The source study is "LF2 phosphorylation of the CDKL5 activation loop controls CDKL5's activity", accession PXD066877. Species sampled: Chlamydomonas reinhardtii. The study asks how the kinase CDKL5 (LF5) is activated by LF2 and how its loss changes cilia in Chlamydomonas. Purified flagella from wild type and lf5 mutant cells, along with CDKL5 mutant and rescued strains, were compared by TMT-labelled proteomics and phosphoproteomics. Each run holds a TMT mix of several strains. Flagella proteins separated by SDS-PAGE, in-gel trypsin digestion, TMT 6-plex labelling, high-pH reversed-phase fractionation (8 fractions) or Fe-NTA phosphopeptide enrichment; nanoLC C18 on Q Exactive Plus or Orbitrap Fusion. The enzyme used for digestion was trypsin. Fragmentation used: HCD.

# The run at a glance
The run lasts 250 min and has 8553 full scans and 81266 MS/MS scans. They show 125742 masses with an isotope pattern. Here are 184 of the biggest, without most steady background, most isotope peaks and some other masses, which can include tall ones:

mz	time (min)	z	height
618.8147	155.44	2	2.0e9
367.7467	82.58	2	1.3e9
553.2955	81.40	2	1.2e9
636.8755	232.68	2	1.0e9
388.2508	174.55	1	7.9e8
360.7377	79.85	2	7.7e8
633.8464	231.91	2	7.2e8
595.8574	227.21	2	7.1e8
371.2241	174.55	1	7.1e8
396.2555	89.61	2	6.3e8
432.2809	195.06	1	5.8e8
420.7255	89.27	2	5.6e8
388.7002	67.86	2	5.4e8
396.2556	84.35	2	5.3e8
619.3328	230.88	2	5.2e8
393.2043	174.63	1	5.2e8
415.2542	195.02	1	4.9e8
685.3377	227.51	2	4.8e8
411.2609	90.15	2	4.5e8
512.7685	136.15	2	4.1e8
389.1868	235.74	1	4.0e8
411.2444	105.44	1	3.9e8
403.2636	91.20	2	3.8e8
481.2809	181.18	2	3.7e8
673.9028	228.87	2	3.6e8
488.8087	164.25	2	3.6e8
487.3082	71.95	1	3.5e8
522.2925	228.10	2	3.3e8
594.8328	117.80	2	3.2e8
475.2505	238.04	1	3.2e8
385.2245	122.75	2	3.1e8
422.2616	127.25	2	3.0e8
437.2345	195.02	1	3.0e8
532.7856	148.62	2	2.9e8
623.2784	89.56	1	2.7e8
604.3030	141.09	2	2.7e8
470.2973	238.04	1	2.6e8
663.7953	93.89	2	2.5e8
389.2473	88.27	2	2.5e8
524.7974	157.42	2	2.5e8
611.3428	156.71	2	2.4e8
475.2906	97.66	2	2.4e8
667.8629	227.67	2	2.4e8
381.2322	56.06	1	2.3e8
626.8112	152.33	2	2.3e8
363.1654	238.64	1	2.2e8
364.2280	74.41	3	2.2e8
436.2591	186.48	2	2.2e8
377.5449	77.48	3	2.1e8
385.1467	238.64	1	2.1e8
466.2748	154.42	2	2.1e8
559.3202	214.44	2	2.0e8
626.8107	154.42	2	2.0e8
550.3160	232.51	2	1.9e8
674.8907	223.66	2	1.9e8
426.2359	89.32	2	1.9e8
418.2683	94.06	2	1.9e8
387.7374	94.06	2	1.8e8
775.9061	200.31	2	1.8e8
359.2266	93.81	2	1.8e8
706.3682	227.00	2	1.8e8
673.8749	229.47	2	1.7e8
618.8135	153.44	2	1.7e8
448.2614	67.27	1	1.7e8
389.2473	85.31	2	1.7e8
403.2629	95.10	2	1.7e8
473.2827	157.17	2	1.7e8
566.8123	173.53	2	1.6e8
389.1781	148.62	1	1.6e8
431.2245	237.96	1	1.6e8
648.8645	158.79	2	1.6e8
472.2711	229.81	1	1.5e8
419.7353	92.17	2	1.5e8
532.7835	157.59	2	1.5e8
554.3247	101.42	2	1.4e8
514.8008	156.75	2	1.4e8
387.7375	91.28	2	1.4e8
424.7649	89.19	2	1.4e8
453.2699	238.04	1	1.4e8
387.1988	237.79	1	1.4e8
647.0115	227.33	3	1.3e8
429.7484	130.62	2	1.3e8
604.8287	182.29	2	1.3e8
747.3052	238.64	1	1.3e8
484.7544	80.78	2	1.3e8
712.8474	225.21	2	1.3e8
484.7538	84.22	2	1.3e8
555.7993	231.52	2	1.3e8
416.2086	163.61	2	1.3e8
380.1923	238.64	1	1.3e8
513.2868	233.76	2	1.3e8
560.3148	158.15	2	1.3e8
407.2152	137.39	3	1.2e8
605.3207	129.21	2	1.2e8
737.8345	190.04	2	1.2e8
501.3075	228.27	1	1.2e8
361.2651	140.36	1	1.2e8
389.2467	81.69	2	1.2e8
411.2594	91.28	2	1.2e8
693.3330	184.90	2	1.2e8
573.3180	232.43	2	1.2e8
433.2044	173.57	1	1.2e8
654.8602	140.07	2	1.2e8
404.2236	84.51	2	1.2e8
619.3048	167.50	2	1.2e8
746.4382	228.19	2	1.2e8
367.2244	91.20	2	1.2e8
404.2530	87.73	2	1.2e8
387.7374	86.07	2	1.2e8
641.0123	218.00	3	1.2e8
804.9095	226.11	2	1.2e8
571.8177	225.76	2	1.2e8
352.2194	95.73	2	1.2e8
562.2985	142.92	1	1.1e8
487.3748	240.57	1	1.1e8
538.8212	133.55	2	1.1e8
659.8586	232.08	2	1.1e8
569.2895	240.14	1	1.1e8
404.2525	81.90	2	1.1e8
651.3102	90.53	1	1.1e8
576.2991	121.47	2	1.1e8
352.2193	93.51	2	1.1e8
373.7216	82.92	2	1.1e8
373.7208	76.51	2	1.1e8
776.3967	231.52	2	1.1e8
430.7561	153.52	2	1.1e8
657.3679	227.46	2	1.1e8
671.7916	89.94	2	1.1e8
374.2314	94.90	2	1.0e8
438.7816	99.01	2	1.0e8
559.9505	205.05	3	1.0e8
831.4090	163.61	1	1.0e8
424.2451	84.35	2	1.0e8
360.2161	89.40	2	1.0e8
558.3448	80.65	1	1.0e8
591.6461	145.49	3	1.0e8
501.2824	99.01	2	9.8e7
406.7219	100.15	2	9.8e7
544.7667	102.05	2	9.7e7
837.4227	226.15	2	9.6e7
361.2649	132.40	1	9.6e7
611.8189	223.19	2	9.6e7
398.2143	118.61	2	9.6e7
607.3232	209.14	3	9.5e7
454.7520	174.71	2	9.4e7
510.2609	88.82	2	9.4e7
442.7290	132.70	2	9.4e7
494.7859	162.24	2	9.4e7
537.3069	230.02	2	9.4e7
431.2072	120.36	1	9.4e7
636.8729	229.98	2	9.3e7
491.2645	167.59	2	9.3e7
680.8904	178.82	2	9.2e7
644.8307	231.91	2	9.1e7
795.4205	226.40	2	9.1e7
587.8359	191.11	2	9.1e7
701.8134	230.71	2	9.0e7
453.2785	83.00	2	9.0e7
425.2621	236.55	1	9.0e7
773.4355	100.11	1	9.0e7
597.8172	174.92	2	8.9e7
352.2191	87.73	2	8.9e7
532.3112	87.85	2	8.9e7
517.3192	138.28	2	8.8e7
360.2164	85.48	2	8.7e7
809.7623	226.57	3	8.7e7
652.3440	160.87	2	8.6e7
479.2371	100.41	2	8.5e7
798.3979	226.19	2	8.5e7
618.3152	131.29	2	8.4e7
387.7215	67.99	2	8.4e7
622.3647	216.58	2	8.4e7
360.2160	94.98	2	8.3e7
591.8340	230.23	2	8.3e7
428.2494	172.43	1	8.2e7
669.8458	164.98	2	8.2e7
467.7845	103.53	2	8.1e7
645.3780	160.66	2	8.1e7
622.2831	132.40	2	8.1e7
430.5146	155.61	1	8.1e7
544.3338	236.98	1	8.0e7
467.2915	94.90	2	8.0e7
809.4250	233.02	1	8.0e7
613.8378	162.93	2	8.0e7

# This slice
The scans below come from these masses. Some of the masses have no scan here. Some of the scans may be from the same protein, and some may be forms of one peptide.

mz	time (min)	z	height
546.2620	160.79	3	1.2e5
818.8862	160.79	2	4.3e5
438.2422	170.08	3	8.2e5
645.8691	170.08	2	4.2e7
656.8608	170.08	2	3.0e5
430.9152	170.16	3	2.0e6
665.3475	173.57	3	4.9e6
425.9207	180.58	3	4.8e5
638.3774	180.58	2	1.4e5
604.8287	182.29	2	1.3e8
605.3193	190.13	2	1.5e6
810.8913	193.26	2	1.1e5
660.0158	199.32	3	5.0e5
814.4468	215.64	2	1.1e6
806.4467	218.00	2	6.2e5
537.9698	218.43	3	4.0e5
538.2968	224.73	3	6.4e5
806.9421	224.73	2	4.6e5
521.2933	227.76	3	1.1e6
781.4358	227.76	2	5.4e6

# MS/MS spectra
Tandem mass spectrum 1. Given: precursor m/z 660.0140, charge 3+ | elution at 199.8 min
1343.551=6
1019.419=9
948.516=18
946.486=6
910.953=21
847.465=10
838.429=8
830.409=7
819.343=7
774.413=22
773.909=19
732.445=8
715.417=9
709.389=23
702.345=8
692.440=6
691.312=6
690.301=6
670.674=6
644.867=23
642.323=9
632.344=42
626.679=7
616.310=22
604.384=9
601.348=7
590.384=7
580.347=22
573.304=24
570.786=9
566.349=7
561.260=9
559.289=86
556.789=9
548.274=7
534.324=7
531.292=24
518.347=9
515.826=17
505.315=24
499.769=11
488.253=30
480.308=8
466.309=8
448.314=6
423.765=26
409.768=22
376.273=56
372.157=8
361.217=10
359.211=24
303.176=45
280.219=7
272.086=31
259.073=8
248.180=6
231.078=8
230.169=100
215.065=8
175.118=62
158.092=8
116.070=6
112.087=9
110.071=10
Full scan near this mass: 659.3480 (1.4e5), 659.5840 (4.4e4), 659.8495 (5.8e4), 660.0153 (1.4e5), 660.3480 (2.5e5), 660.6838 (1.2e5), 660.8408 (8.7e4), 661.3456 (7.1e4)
Candidates:
* (+229.16)-K(+229.16)QMLAEEEEEQR: almost certain
Source protein: Cilia- and flagella-associated protein 45 (CFAP45, A8I9E8)
Peaks accounted for: immonium R-NH3 (112.087), y1-NH3 (158.092), y1 (175.118), cleaved tag (230.169), y2 (303.176), b3(2+) (423.765), b4(2+) (480.308), b5(2+) (515.826), y4 (561.260), b6(2+) (580.347), b7(2+) (644.867), y5 (690.301), b8(2+) (709.389), b9(2+) (773.909), b9(2+) isotope (774.413), y6 (819.343), b10(2+) (838.429), y8 (1019.419)

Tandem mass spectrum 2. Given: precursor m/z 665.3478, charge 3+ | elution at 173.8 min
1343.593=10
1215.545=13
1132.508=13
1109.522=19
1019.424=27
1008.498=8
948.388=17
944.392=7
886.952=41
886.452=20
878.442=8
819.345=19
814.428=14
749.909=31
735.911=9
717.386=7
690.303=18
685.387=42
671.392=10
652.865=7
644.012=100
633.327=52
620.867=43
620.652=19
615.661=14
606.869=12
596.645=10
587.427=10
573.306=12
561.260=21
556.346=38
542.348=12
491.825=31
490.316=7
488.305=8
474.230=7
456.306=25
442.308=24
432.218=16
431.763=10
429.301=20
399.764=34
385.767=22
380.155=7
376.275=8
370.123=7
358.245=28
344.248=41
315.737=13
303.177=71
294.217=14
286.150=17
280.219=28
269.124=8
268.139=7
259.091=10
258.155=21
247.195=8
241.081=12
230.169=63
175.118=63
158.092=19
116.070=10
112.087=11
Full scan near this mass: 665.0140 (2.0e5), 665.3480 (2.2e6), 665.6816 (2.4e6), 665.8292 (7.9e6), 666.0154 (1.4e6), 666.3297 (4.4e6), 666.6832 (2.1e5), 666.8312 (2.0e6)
Compared with scan 1, the neutral mass is about 16.00 Da heavier. Recurring here: scan 1's y1, y2, y4, y5, y6 and y8. Shifted by that mass, divided by the ion's charge: scan 1's b3(2+) to 431.763, b4(2+) to 488.305, b7(2+) to 652.865, b8(2+) to 717.386.
Candidates:
* (+229.16)-K(+229.16)QM(+15.99)LAEEEEEQR: almost certain
Source protein: Cilia- and flagella-associated protein 45 (CFAP45, A8I9E8)
Peaks accounted for: immonium R-NH3 (112.087), y1-NH3 (158.092), y1 (175.118), cleaved tag (230.169), y2-NH3 (286.150), b1(2+) (294.217), y2 (303.177), b2(2+) (358.245), b3(2+) (431.763), y3 (432.218), b4(2+) (488.305), y4 (561.260), b1 (587.427), prec-CH4SO(3+) (644.012), b7(2+) (652.865), y5 (690.303), b8(2+) (717.386), y6 (819.345), y7 (948.388), y8 (1019.424), y9 (1132.508), y10-CH4SO (1215.545)

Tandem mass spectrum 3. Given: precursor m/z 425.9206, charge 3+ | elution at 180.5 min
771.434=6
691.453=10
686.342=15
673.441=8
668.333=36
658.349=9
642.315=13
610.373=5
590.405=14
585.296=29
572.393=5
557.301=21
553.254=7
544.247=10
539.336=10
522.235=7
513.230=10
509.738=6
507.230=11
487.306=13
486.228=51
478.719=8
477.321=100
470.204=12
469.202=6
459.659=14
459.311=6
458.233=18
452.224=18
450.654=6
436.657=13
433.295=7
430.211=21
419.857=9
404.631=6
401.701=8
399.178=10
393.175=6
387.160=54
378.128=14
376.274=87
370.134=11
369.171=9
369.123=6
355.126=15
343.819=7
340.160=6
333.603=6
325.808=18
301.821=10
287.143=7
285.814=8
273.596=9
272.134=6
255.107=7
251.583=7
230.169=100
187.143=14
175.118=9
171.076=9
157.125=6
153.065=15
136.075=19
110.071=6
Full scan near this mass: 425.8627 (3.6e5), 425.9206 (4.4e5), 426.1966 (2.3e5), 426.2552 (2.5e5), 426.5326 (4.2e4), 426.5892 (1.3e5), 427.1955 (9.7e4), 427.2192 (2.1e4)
Candidates:
* DRDVVTLTK(+229.16): almost certain
Source protein: Cilia- and flagella-associated protein 45 (CFAP45, A8I9E8)
Peaks accounted for: cleaved tag (230.169), b2-NH3 (255.107), b2 (272.134), b3-NH3 (370.134), y1 (376.274), b3 (387.160), a4 (458.233), y2-H2O (459.311), b4-NH3 (469.202), y2 (477.321), b4 (486.228), a5 (557.301), y3-H2O (572.393), b5 (585.296), y3 (590.405), a6 (658.349), b6-H2O (668.333), y4-H2O (673.441), b6 (686.342), y4 (691.453)

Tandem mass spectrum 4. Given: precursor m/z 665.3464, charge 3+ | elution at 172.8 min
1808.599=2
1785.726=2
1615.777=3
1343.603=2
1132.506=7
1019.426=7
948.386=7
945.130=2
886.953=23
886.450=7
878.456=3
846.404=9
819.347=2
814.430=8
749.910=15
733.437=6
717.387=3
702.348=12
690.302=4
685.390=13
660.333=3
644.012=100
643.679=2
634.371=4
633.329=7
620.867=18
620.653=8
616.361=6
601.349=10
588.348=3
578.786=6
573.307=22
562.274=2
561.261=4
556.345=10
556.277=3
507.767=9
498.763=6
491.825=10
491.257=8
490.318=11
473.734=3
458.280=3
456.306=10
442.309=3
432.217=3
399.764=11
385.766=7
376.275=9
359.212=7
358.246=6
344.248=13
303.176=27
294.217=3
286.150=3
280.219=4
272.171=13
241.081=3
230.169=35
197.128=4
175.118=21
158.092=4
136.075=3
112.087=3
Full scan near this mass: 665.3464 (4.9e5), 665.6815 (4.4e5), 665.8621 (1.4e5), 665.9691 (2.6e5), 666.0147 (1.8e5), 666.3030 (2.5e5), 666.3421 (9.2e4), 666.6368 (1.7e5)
Same precursor as scan 2. Recurring here: scan 2's y2, y3, y4, y5, y6, y7, y8 and y9.
Candidates:
* (+229.16)-K(+229.16)QM(+15.99)LAEEEEEQR: almost certain
Source protein: Cilia- and flagella-associated protein 45 (CFAP45, A8I9E8)
Peaks accounted for: immonium R-NH3 (112.087), y1-NH3 (158.092), y1 (175.118), cleaved tag (230.169), y2-NH3 (286.150), b1(2+) (294.217), y2 (303.176), b2(2+) (358.246), y3 (432.217), y4 (561.261), b6(2+) (588.348), prec-CH4SO(3+) (644.012), y5 (690.302), b8(2+) (717.387), y6 (819.347), y7 (948.386), y8 (1019.426), y9 (1132.506), y11-CH4SO (1343.603)

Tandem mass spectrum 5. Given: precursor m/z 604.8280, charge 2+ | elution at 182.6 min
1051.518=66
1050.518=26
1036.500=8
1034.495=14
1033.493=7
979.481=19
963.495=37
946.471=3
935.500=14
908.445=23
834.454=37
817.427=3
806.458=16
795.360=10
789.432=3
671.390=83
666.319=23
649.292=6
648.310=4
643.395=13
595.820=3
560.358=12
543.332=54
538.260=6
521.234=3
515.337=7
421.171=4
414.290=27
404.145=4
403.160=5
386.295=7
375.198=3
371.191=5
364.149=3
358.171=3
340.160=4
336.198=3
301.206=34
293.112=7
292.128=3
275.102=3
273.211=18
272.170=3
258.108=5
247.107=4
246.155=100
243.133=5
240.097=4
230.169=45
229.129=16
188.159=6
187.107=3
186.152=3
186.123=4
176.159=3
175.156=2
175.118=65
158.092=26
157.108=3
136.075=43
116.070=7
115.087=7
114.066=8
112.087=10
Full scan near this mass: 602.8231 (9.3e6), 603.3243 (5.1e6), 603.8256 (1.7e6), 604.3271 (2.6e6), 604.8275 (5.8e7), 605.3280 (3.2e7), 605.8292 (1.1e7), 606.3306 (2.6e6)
Candidates:
* (+229.16)-ALEQYEAR: almost certain
Source protein: Cilia- and flagella-associated protein 45 (CFAP45, A8I9E8)
Peaks accounted for: immonium R-NH3 (112.087), immonium Y (136.075), y1-H2O (157.108), y1-NH3 (158.092), y1 (175.118), y2-NH3 (229.129), cleaved tag (230.169), int(EQ-H2O) (240.097), int(LE) (243.133), y2 (246.155), int(EQ) (258.108), a1 (273.211), int(YE-H2O) (275.102), int(QY) (292.128), int(YE) (293.112), b1 (301.206), y3-NH3 (358.171), int(YEA) (364.149), int(LEQ) (371.191), y3 (375.198), a2 (386.295), int(EQY-H2O) (403.160), b2 (414.290), int(EQY) (421.171), a3 (515.337), y4-NH3 (521.234), y4 (538.260), b3 (543.332), prec-H2O(2+) (595.820), a4 (643.395), y5-H2O (648.310), y5-NH3 (649.292), y5 (666.319), b4 (671.390), y6 (795.360), a5 (806.458), b5-NH3 (817.427), b5 (834.454), y7 (908.445), a6 (935.500), b6-NH3 (946.471), b6 (963.495)

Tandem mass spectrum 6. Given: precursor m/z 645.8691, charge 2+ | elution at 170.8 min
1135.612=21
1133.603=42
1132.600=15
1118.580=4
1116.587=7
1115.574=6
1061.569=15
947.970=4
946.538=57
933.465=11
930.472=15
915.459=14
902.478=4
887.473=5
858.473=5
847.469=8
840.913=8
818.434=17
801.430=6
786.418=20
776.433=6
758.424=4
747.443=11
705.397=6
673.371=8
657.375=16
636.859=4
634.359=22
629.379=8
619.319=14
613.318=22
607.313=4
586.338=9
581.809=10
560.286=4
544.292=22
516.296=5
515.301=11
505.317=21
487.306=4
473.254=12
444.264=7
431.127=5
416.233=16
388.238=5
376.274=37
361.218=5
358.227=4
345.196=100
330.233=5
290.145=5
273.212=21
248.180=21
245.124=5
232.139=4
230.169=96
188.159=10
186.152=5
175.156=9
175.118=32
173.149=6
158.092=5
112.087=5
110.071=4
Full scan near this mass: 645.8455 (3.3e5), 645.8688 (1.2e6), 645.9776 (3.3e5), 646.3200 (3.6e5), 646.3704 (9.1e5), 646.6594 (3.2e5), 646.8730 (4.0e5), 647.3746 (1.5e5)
Candidates:
* (+229.16)-DAQIEEK(+229.16): almost certain
Source protein: Cilia- and flagella-associated protein 45 (CFAP45, A8I9E8)
Peaks accounted for: cleaved tag (230.169), b1 (345.196), y1 (376.274), a2 (388.238), b2 (416.233), y2-H2O (487.306), y2 (505.317), a3 (516.296), b3 (544.292), a4 (629.379), y3 (634.359), prec-H2O(2+) (636.859), b4 (657.375), y4 (747.443), a5 (758.424), b5 (786.418), y5-NH3 (858.473), b6 (915.459), y6 (946.538)
Probably co-isolated: (+229.16)-QDSLAGEVSR, 2+, precursor 645.85. Ions: y1 (175.118), y3 (361.218), b2 (473.254), b3 (560.286), b4 (673.371), b6 (801.430), y8 (818.434), b7 (930.472), y9 (933.465)

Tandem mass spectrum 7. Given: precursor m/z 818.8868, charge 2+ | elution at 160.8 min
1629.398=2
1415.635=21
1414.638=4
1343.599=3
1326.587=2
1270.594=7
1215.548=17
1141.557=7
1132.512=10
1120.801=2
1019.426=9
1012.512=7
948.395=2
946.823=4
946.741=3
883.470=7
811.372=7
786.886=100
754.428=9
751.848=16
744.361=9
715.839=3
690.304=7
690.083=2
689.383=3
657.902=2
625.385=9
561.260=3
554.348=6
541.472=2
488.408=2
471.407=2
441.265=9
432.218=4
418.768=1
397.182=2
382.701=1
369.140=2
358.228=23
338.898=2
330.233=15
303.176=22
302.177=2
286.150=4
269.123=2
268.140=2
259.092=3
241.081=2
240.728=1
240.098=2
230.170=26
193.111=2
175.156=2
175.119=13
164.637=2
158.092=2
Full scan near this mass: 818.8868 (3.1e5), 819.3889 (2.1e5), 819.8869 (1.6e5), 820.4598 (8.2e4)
Compared with scan 4, this peptide measures about 357.26 Da lighter. Shared peaks include scan 4's y1, y2, y3, y4, y5, y7, y8 and y9.
Candidates:
* (+229.16)-QM(+15.99)LAEEEEEQR: almost certain
Source protein: Cilia- and flagella-associated protein 45 (CFAP45, A8I9E8)
Peaks accounted for: y1-NH3 (158.092), y1 (175.119), cleaved tag (230.170), y2-NH3 (286.150), y2 (303.176), a1 (330.233), b1 (358.228), y3 (432.218), b2-CH4SO (441.265), b3-CH4SO (554.348), y4 (561.260), b4-CH4SO (625.385), b4 (689.383), y5 (690.304), b5-CH4SO (754.428), prec-CH4SO(2+) (786.886), b6-CH4SO (883.470), y7 (948.395), b7-CH4SO (1012.512), y8 (1019.426), y9 (1132.512), b8-CH4SO (1141.557), y10-CH4SO (1215.548), b9-CH4SO (1270.594)

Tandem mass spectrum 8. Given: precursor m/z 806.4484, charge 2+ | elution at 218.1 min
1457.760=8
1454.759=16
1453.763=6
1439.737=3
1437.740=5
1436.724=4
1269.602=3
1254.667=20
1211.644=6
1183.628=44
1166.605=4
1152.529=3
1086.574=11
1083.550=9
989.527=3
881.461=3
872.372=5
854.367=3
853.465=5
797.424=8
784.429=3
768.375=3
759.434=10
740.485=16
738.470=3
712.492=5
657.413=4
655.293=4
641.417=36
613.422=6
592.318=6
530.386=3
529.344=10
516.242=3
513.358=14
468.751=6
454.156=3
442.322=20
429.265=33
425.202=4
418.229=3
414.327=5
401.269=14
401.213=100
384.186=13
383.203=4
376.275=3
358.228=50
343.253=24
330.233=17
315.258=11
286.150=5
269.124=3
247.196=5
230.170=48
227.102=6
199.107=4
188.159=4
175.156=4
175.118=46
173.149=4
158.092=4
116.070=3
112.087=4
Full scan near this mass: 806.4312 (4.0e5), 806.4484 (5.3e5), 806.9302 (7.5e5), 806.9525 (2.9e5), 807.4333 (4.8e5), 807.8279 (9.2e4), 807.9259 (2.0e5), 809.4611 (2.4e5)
Candidates:
* (+229.16)-QAPPTETEILQR: almost certain
Source protein: Cilia- and flagella-associated protein 45 (CFAP45, A8I9E8)
Peaks accounted for: immonium R-NH3 (112.087), y1-NH3 (158.092), y1 (175.118), cleaved tag (230.170), y2-NH3 (286.150), a1 (330.233), b1 (358.228), a2 (401.269), int(PPTE) (425.202), b2 (429.265), y4 (529.344), y10(2+) (592.318), int(PPTETE) (655.293), y6 (759.434), b6 (853.465), y8 (989.527), b8 (1083.550), y9 (1086.574), y10-NH3 (1166.605), y10 (1183.628), y11 (1254.667)

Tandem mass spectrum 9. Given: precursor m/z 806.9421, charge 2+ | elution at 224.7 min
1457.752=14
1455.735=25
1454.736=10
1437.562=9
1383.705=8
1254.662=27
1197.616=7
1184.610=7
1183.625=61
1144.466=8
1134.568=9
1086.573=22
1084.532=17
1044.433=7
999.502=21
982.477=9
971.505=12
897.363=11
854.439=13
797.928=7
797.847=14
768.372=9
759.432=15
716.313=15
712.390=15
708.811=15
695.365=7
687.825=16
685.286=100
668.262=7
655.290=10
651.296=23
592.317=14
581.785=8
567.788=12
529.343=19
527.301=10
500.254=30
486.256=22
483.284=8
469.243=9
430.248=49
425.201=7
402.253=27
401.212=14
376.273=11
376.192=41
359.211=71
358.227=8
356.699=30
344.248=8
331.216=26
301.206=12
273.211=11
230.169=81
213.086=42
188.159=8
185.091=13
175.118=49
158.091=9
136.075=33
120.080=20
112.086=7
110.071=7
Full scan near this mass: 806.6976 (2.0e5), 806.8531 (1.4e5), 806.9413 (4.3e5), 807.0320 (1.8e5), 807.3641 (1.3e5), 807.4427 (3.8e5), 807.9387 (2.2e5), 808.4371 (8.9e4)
Compared with scan 8, this peptide measures about 0.99 Da heavier. The peaks in common include scan 8's y1, y4, y6, y9, y10, y10(2+) and y11. Moved by the same mass: scan 8's b1 to 359.211, b2 to 430.248, b6 to 854.439, b8 to 1084.532.
Candidates:
* (+229.16)-Q(+0.98)APPTETEILQR: almost certain
Source protein: Cilia- and flagella-associated protein 45 (CFAP45, A8I9E8)
Peaks accounted for: immonium R-NH3 (112.086), y1-NH3 (158.091), y1 (175.118), cleaved tag (230.169), a1 (331.216), b1 (359.211), a2 (402.253), int(PPTE) (425.201), b2 (430.248), y8-H2O(2+) (486.256), b3 (527.301), y4 (529.343), y10(2+) (592.317), int(PPTETE) (655.290), y6 (759.432), prec-H2O(2+) (797.928), b6 (854.439), y8-H2O (971.505), b8 (1084.532), y9 (1086.573), y10 (1183.625), b9 (1197.616), y11 (1254.662)

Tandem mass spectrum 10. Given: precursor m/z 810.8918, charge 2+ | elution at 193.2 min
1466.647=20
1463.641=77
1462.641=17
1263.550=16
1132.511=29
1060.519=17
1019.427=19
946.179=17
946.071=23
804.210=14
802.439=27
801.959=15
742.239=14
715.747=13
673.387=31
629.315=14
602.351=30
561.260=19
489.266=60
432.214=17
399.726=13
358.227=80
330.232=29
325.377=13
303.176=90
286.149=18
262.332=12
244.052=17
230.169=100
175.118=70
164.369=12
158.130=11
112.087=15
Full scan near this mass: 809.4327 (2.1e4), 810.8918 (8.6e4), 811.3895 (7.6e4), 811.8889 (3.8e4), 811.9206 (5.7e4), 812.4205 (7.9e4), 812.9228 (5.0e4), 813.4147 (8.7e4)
Compared with scan 7, the neutral mass is about 15.99 Da lighter. The peaks in common include scan 7's b1, y1, y2, y3, y4, y8 and y9. Moved by the same mass: that scan's b4 to 673.387.
Candidates:
* (+229.16)-QMLAEEEEEQR: almost certain
Source protein: Cilia- and flagella-associated protein 45 (CFAP45, A8I9E8)
Peaks accounted for: immonium R-NH3 (112.087), y1 (175.118), cleaved tag (230.169), y2-NH3 (286.149), y2 (303.176), a1 (330.232), b1 (358.227), y3 (432.214), b2 (489.266), y4 (561.260), b3 (602.351), b4 (673.387), y8 (1019.427), b7 (1060.519), y9 (1132.511), y10 (1263.550)

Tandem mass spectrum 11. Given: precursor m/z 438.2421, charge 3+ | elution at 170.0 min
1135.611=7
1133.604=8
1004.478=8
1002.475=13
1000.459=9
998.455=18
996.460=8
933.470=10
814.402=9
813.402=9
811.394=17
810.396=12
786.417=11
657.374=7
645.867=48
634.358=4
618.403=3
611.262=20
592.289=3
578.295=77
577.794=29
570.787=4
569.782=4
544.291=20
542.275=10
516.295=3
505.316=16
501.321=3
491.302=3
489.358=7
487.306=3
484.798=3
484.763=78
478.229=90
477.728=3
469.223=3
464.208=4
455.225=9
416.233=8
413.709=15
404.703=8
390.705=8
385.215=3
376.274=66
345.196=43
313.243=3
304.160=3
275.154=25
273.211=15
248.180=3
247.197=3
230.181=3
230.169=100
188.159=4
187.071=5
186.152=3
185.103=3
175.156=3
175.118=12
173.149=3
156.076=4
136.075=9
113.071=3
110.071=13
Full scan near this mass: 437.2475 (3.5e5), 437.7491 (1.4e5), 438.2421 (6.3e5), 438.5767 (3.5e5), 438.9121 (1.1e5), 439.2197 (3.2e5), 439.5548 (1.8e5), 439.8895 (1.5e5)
Relative to scan 6, the neutral mass is about 21.98 Da heavier. The peaks in common include that scan's b1, b2, b3, b4, y1 and y2.
Candidates:
* (+229.16)-DAQIEEK(+229.16) with a sodium ion in place of a proton (+21.982 Da) (unlocalised): highly likely
Source protein: Cilia- and flagella-associated protein 45 (CFAP45, A8I9E8)
Peaks accounted for: cleaved tag (230.169), b1 (345.196), y1 (376.274), y4(2+) (385.215), b2 (416.233), int(AQIE(+21.98)) (464.208), y6(2+) (484.763), y2-H2O (487.306), y2 (505.316), a3 (516.295), b3 (544.291), b4 (657.374)

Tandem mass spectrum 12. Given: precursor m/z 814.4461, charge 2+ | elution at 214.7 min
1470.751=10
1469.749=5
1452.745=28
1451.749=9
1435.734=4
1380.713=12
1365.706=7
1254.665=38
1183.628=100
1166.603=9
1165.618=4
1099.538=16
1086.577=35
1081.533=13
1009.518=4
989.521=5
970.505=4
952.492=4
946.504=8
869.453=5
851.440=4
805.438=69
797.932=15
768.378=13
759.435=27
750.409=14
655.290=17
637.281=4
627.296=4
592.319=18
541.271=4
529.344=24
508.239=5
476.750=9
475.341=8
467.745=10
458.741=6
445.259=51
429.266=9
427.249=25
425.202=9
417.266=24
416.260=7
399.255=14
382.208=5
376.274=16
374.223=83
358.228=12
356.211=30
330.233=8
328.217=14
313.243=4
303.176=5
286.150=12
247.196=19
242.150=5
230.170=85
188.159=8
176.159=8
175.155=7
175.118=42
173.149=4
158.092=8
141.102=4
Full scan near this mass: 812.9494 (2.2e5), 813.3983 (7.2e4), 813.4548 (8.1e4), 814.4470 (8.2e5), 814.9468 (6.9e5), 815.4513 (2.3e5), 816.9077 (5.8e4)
Candidates: none found

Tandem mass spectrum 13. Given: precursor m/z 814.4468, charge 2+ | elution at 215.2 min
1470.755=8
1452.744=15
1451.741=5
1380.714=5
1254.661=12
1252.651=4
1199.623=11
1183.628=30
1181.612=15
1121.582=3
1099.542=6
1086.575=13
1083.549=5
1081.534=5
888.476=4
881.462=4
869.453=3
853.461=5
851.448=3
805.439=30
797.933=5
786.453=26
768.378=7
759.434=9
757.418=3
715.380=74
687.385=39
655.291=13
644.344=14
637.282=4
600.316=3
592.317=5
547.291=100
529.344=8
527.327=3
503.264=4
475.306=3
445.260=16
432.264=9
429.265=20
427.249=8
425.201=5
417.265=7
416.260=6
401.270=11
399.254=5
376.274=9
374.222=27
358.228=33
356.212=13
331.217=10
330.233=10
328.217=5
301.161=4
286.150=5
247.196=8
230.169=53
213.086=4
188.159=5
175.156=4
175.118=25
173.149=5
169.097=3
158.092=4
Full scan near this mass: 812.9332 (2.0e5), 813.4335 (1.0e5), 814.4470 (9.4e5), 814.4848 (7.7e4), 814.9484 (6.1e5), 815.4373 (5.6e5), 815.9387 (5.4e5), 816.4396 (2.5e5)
Candidates:
* (+229.16)-QAP(+15.99)PTETEILQR: about even
Source protein: Cilia- and flagella-associated protein 45 (CFAP45, A8I9E8), if the peptide is right
Peaks accounted for: y1-NH3 (158.092), y1 (175.118), cleaved tag (230.169), y2-NH3 (286.150), a1 (330.233), b1 (358.228), a2 (401.270), y3 (416.260), b2 (429.265), y4 (529.344), y10(2+) (600.316), y6 (759.434), prec-H2O(2+) (805.439), b6-H2O (851.448), b6 (869.453), y7 (888.476), b8-H2O (1081.534), y9 (1086.575), b8 (1099.542), y10-H2O (1181.612), y10 (1199.623), y11-H2O (1252.651)

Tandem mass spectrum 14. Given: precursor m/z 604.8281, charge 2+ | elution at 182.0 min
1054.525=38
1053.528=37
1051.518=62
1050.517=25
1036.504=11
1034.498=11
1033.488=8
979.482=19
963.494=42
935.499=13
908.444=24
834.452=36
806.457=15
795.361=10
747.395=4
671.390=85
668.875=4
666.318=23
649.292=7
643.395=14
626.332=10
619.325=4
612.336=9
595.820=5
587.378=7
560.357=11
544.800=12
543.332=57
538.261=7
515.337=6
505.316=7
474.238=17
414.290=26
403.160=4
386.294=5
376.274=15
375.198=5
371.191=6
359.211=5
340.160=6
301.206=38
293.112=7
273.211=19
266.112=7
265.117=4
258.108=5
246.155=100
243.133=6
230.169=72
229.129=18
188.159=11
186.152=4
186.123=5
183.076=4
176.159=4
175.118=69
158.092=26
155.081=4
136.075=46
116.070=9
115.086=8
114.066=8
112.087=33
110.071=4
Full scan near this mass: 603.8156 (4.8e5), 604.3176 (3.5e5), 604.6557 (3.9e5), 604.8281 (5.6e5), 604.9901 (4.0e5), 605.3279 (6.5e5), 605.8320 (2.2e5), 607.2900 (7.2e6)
The same precursor as scan 5. Shared peaks include that scan's b6, y1, y2, y3, y4, y5, y6 and y7.
Candidates:
* (+229.16)-ALEQYEAR: almost certain
Source protein: Cilia- and flagella-associated protein 45 (CFAP45, A8I9E8)
Peaks accounted for: immonium R-NH3 (112.087), immonium Y (136.075), y1-NH3 (158.092), y1 (175.118), y2-NH3 (229.129), cleaved tag (230.169), int(LE) (243.133), y2 (246.155), int(EQ) (258.108), int(YE-CO) (265.117), a1 (273.211), int(YE) (293.112), b1 (301.206), int(LEQ) (371.191), y3 (375.198), a2 (386.294), b2 (414.290), a3 (515.337), y4 (538.261), b3 (543.332), prec-H2O(2+) (595.820), a4 (643.395), y5-NH3 (649.292), y5 (666.318), b4 (671.390), y6 (795.361), a5 (806.457), b5 (834.452), y7 (908.444), a6 (935.499), b6 (963.494)

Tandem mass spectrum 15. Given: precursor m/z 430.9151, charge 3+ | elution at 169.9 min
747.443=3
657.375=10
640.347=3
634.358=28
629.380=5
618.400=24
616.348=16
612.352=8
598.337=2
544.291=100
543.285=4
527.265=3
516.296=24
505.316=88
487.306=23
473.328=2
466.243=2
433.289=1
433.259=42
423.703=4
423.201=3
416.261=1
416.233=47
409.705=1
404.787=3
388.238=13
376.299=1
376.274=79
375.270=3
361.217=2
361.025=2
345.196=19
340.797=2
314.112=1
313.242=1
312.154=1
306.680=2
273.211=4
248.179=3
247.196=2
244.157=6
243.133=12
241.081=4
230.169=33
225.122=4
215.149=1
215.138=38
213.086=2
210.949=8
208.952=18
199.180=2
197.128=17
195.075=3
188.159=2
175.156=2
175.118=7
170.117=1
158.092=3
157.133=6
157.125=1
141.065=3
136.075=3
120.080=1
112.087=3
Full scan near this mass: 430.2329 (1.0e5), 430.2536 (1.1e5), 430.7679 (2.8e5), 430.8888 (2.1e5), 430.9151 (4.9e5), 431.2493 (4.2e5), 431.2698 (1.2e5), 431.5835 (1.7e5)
Same neutral mass as scan 6, at another charge. Recurring here: that scan's b1, b2, b3, b4, y1, y2, y3 and y4.
Candidates:
* (+229.16)-DAQIEEK(+229.16): almost certain
Source protein: Cilia- and flagella-associated protein 45 (CFAP45, A8I9E8)
Peaks accounted for: int(IE-CO) (215.138), int(IE-H2O) (225.122), cleaved tag (230.169), int(IE) (243.133), y2-H2O(2+) (244.157), b1 (345.196), y1 (376.274), a2 (388.238), b2 (416.233), y2-H2O (487.306), y2 (505.316), a3 (516.296), b3-NH3 (527.265), b3 (544.291), y3-H2O (616.348), a4 (629.380), y3 (634.358), b4-NH3 (640.347), b4 (657.375), y4 (747.443)

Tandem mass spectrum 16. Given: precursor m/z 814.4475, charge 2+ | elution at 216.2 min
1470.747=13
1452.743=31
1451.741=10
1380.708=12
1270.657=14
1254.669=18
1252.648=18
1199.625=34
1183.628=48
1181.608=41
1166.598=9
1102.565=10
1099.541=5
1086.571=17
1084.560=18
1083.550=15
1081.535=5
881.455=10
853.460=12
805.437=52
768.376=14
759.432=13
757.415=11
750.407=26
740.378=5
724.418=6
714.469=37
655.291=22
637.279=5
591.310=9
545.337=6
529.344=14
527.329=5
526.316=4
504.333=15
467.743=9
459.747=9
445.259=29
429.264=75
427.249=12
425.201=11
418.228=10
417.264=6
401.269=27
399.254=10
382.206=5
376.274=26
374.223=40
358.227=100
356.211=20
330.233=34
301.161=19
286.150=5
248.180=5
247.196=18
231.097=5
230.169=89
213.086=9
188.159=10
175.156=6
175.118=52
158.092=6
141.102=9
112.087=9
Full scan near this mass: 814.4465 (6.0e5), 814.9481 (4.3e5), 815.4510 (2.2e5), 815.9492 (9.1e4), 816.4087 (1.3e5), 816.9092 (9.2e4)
Candidates:
* (+229.16)-QAPP(+15.99)TETEILQR: about even
Source protein: Cilia- and flagella-associated protein 45 (CFAP45, A8I9E8), if the peptide is right
Peaks accounted for: immonium R-NH3 (112.087), y1-NH3 (158.092), y1 (175.118), int(TE-H2O) (213.086), cleaved tag (230.169), int(TE) (231.097), y2-NH3 (286.150), a1 (330.233), b1 (358.227), a2 (401.269), b2 (429.264), b3 (526.316), y4 (529.344), y10-H2O(2+) (591.310), y6 (759.432), prec-H2O(2+) (805.437), b8-H2O (1081.535), y9-H2O (1084.560), b8 (1099.541), y9 (1102.565), y10-H2O (1181.608), y10 (1199.625), y11-H2O (1252.648), y11 (1270.657)

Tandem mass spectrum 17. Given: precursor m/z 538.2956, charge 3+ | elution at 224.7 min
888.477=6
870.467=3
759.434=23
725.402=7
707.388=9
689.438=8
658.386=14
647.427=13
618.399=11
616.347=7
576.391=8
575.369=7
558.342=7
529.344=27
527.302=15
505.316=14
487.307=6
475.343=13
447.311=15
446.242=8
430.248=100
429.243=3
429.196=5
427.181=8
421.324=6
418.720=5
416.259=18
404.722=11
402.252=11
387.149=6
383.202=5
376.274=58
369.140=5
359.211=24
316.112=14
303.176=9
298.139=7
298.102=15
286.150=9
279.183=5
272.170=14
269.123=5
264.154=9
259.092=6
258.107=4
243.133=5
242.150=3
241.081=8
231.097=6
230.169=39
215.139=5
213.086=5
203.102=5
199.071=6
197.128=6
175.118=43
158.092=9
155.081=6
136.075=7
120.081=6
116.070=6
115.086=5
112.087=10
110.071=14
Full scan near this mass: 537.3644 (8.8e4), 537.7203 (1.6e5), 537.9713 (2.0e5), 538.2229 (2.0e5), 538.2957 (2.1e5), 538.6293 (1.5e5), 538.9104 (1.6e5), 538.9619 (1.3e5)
Same neutral mass as scan 9, in a different charge state and at about the same time. Shared peaks include that scan's b1, b2, b3, y1, y4 and y6.
Candidates:
* (+229.16)-Q(+0.98)APPTETEILQR: almost certain
Source protein: Cilia- and flagella-associated protein 45 (CFAP45, A8I9E8)
Peaks accounted for: immonium R-NH3 (112.087), y1-NH3 (158.092), y1 (175.118), int(TE-CO) (203.102), int(TE-H2O) (213.086), int(EI-CO) (215.139), cleaved tag (230.169), int(TE) (231.097), int(LQ) (242.150), int(EI) (243.133), y2-NH3 (286.150), y2 (303.176), b1 (359.211), a2 (402.252), y3 (416.259), int(PTET) (429.196), b2 (430.248), b3 (527.302), y4 (529.344), y5 (658.386), b5-H2O (707.388), b5 (725.402), y6 (759.434), y7-H2O (870.467), y7 (888.477)

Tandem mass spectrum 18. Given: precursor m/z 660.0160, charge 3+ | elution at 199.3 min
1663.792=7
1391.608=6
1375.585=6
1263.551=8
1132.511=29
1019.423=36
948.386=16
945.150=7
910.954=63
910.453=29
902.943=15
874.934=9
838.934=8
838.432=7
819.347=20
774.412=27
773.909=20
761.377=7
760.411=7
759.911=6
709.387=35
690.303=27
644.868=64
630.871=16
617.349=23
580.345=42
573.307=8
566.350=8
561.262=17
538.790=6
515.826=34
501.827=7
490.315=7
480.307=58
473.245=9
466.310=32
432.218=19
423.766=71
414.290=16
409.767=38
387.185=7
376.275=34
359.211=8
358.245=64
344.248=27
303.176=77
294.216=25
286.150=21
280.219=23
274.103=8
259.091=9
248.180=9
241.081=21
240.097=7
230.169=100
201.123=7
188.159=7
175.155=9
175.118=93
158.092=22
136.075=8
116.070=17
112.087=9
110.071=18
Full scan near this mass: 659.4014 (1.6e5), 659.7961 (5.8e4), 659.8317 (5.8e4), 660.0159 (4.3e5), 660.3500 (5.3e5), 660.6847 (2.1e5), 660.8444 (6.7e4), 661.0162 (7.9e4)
Same precursor as scan 1. Recurring here: that scan's b9(2+), b10(2+), y1, y2, y4, y5, y6 and y8.
Candidates:
* (+229.16)-K(+229.16)QMLAEEEEEQR: almost certain
Source protein: Cilia- and flagella-associated protein 45 (CFAP45, A8I9E8)
Peaks accounted for: immonium R-NH3 (112.087), y1-NH3 (158.092), y1 (175.118), cleaved tag (230.169), int(EE-H2O) (241.081), int(EE) (259.091), y2-NH3 (286.150), b1(2+) (294.216), y2 (303.176), b2(2+) (358.245), b3(2+) (423.766), y3 (432.218), b4(2+) (480.307), b5(2+) (515.826), y4 (561.262), b6(2+) (580.345), b7(2+) (644.868), y5 (690.303), b8(2+) (709.387), b9(2+) (773.909), b9(2+) isotope (774.412), y6 (819.347), b10(2+) (838.432), b10(2+) isotope (838.934), y7 (948.386), y8 (1019.423), y9 (1132.511), y10 (1263.551), y11 (1391.608)

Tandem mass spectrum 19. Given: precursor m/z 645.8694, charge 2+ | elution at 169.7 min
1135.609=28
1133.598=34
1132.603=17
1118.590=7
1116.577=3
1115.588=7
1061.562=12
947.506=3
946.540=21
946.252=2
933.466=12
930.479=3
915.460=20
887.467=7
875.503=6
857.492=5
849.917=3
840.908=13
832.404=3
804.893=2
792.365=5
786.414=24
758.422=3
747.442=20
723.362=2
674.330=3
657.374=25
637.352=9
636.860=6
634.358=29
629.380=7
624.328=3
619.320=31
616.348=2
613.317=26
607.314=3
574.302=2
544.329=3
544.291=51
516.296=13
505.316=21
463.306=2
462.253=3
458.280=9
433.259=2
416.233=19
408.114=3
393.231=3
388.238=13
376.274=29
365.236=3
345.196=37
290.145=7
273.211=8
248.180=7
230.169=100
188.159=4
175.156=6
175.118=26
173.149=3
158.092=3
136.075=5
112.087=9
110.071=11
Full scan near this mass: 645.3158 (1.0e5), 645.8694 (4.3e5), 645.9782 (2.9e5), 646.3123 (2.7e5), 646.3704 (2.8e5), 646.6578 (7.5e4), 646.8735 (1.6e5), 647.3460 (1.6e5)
Same precursor as scan 6. The peaks in common include that scan's b4, b5, b6, y1, y2, y3, y4 and y6.
Candidates:
* (+229.16)-DAQIEEK(+229.16): almost certain
Source protein: Cilia- and flagella-associated protein 45 (CFAP45, A8I9E8)
Peaks accounted for: cleaved tag (230.169), b1 (345.196), y1 (376.274), a2 (388.238), b2 (416.233), y2 (505.316), a3 (516.296), b3 (544.291), y3-H2O (616.348), a4 (629.380), y3 (634.358), prec-H2O(2+) (636.860), prec-NH3(2+) (637.352), b4 (657.374), y4 (747.442), a5 (758.422), b5 (786.414), y5-H2O (857.492), y5 (875.503), a6 (887.467), b6 (915.460), y6 (946.540)

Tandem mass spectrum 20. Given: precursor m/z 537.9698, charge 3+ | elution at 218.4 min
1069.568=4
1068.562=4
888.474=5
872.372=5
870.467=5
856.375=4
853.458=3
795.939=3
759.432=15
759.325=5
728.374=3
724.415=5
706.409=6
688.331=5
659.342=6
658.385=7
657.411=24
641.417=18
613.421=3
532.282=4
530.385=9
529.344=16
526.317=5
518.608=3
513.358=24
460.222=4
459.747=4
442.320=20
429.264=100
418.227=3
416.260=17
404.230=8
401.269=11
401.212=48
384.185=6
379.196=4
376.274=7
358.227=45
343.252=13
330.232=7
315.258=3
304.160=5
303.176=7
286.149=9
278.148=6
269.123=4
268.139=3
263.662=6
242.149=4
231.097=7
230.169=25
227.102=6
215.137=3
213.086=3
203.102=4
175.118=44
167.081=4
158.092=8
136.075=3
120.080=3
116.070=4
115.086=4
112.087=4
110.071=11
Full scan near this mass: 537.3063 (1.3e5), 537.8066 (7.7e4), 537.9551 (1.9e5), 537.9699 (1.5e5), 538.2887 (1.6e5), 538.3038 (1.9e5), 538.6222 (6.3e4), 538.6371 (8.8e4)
Same neutral mass as scan 8, at another charge and at about the same time. The peaks in common include scan 8's b1, b2, b6, y1, y4 and y6.
Candidates:
* (+229.16)-QAPPTETEILQR: almost certain
Source protein: Cilia- and flagella-associated protein 45 (CFAP45, A8I9E8)
Peaks accounted for: immonium R-NH3 (112.087), y1-NH3 (158.092), y1 (175.118), int(TE-CO) (203.102), int(TE-H2O) (213.086), cleaved tag (230.169), int(TE) (231.097), int(LQ) (242.149), y2-NH3 (286.149), y2 (303.176), a1 (330.232), b1 (358.227), a2 (401.269), y3 (416.260), b2 (429.264), b3 (526.317), y4 (529.344), y5 (658.385), b5-H2O (706.409), b5 (724.415), y6 (759.432), b6 (853.458), y7-H2O (870.467), y7 (888.474), y9-H2O (1068.562), y9-H2O isotope (1069.568)

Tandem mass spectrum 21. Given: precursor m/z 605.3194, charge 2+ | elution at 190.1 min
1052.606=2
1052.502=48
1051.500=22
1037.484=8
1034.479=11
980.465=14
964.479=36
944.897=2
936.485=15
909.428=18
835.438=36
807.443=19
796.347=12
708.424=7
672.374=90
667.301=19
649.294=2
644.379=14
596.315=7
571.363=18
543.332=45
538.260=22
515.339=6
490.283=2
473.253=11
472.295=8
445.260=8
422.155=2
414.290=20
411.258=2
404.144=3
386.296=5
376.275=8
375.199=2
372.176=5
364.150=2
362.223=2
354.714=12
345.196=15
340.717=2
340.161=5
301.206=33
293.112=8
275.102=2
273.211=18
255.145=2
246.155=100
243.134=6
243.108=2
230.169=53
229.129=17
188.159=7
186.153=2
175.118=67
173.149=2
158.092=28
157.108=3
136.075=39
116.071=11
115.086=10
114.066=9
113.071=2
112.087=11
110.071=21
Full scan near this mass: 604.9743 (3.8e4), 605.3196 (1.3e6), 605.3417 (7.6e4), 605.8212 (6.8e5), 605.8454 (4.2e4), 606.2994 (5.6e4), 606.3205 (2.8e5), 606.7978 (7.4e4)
Relative to scan 14, this peptide measures about 0.98 Da heavier. The peaks in common include that scan's b1, b2, b3, y1, y2, y3 and y4. Moved by the same mass: that scan's b4 to 672.374, b5 to 835.438, b6 to 964.479, y5 to 667.301, y6 to 796.347.
Candidates:
* (+229.16)-ALEQ(+0.98)YEAR: almost certain
Source protein: Cilia- and flagella-associated protein 45 (CFAP45, A8I9E8)
Peaks accounted for: immonium R-NH3 (112.087), immonium Y (136.075), y1-H2O (157.108), y1-NH3 (158.092), y1 (175.118), y2-NH3 (229.129), cleaved tag (230.169), int(LE) (243.134), y2 (246.155), a1 (273.211), int(Q(+0.98)Y) (293.112), b1 (301.206), int(YEA) (364.150), int(LEQ(+0.98)) (372.176), y3 (375.199), a2 (386.296), int(EQ(+0.98)Y-H2O) (404.144), b2 (414.290), int(EQ(+0.98)Y) (422.155), a3 (515.339), y4 (538.260), b3 (543.332), prec-H2O(2+) (596.315), a4 (644.379), y5-H2O (649.294), y5 (667.301), b4 (672.374), y6 (796.347), a5 (807.443), b5 (835.438), y7 (909.428), a6 (936.485), b6 (964.479)

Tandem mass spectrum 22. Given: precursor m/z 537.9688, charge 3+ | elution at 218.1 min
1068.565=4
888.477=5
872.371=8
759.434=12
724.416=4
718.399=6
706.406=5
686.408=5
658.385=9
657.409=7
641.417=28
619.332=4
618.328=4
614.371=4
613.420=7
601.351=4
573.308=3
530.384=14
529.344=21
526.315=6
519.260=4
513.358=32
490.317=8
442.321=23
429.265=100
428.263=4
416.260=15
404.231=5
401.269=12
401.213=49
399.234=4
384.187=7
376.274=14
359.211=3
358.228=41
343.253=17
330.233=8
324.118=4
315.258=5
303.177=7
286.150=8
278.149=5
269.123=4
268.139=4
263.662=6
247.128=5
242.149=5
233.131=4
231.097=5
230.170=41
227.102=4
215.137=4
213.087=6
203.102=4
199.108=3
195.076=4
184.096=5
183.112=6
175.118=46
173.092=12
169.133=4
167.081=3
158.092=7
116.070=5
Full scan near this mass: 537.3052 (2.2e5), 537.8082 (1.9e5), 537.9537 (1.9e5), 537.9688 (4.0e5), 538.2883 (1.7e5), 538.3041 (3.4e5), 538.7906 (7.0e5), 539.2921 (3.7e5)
Same neutral mass as scan 8, in a different charge state and at about the same time. Shared peaks include that scan's b1, b2, y1, y4 and y6.
Candidates:
* (+229.16)-QAPPTETEILQR: almost certain
Source protein: Cilia- and flagella-associated protein 45 (CFAP45, A8I9E8)
Peaks accounted for: y1-NH3 (158.092), y1 (175.118), int(PT) (199.108), int(TE-CO) (203.102), int(TE-H2O) (213.087), cleaved tag (230.170), int(TE) (231.097), int(LQ) (242.149), y2-NH3 (286.150), y2 (303.177), a1 (330.233), b1 (358.228), y3-NH3 (399.234), a2 (401.269), y3 (416.260), b2 (429.265), b3 (526.315), y4 (529.344), y5 (658.385), b5-H2O (706.406), b5 (724.416), y6 (759.434), y7 (888.477), y9-H2O (1068.565)

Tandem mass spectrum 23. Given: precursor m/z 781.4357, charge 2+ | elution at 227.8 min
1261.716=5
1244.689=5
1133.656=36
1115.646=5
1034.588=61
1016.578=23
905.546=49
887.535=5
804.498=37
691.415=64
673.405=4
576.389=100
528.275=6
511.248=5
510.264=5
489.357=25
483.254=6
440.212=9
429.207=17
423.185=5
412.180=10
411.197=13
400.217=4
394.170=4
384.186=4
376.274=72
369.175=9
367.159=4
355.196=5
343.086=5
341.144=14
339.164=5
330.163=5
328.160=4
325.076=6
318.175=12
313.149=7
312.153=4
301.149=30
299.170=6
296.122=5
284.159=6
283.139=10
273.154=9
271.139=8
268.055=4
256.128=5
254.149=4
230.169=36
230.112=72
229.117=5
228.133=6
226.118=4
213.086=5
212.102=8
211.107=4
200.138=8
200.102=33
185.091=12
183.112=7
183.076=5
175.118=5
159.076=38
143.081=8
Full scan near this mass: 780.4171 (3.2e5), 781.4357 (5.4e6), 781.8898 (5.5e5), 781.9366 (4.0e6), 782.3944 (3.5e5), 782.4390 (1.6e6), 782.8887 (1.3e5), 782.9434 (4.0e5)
Candidates:
* TGAAQVETLDSLK(+229.16): almost certain
Source protein: Cilia- and flagella-associated protein 45 (CFAP45, A8I9E8)
Peaks accounted for: int(AA) (143.081), b2 (159.076), int(AQ) (200.102), int(QV-CO) (200.138), int(VE-H2O) (211.107), b3-H2O (212.102), int(QV) (228.133), int(VE) (229.117), b3 (230.112), cleaved tag (230.169), int(AAQ) (271.139), a4 (273.154), b4-H2O (283.139), int(AQV) (299.170), b4 (301.149), int(VET-H2O) (312.153), int(GAAQ) (328.160), int(VET) (330.163), y1 (376.274), b5-H2O (411.197), b5-NH3 (412.180), b5 (429.207), y2 (489.357), b6-H2O (510.264), b6-NH3 (511.248), b6 (528.275), y3 (576.389), y4-H2O (673.405), y4 (691.415), y5 (804.498), y6-H2O (887.535), y6 (905.546), y7-H2O (1016.578), y7 (1034.588), y8-H2O (1115.646), y8 (1133.656), y9-NH3 (1244.689), y9 (1261.716)

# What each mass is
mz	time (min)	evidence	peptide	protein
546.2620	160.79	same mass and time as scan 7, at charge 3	(+229.16)-QM(+15.99)LAEEEEEQR	CFAP45
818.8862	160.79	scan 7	(+229.16)-QM(+15.99)LAEEEEEQR	CFAP45
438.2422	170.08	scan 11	(+229.16)-DAQIEEK(+229.16) + a sodium ion in place of a proton (+21.982 Da) (site open)	CFAP45
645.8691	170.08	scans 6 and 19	(+229.16)-DAQIEEK(+229.16)	CFAP45
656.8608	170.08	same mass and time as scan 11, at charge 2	(+229.16)-DAQIEEK(+229.16), carrying a sodium ion in place of a proton (+21.982 Da) at an undetermined site	CFAP45
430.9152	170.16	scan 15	(+229.16)-DAQIEEK(+229.16)	CFAP45
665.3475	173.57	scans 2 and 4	(+229.16)-K(+229.16)QM(+15.99)LAEEEEEQR	CFAP45
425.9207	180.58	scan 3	DRDVVTLTK(+229.16)	CFAP45
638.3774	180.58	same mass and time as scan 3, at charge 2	DRDVVTLTK(+229.16)	CFAP45
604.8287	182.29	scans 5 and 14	(+229.16)-ALEQYEAR	CFAP45
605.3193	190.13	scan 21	(+229.16)-ALEQ(+0.98)YEAR	CFAP45
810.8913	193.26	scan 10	(+229.16)-QMLAEEEEEQR	CFAP45
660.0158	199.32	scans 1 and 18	(+229.16)-K(+229.16)QMLAEEEEEQR	CFAP45
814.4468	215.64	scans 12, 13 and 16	(+229.16)-QAPP(+15.99)TETEILQR (only a guess)	CFAP45, if the peptide is right
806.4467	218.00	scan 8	(+229.16)-QAPPTETEILQR	CFAP45
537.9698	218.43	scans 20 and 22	(+229.16)-QAPPTETEILQR	CFAP45
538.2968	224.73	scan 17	(+229.16)-Q(+0.98)APPTETEILQR	CFAP45
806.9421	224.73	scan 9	(+229.16)-Q(+0.98)APPTETEILQR	CFAP45
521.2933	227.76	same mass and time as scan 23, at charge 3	TGAAQVETLDSLK(+229.16)	CFAP45
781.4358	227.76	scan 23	TGAAQVETLDSLK(+229.16)	CFAP45

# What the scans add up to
- Scans 1, 2, 3, 4, 5, 6, 7, 8, 9, 10, 11, 14, 15, 17, 18, 19, 20, 21, 22 and 23: 7 peptides of Cilia- and flagella-associated protein 45 (CFAP45, A8I9E8). These scans cover residues 30-42, 54-62, 115-126, 164-182 and 195-202 of its 501 residues. Scans 13 and 16 may belong here too.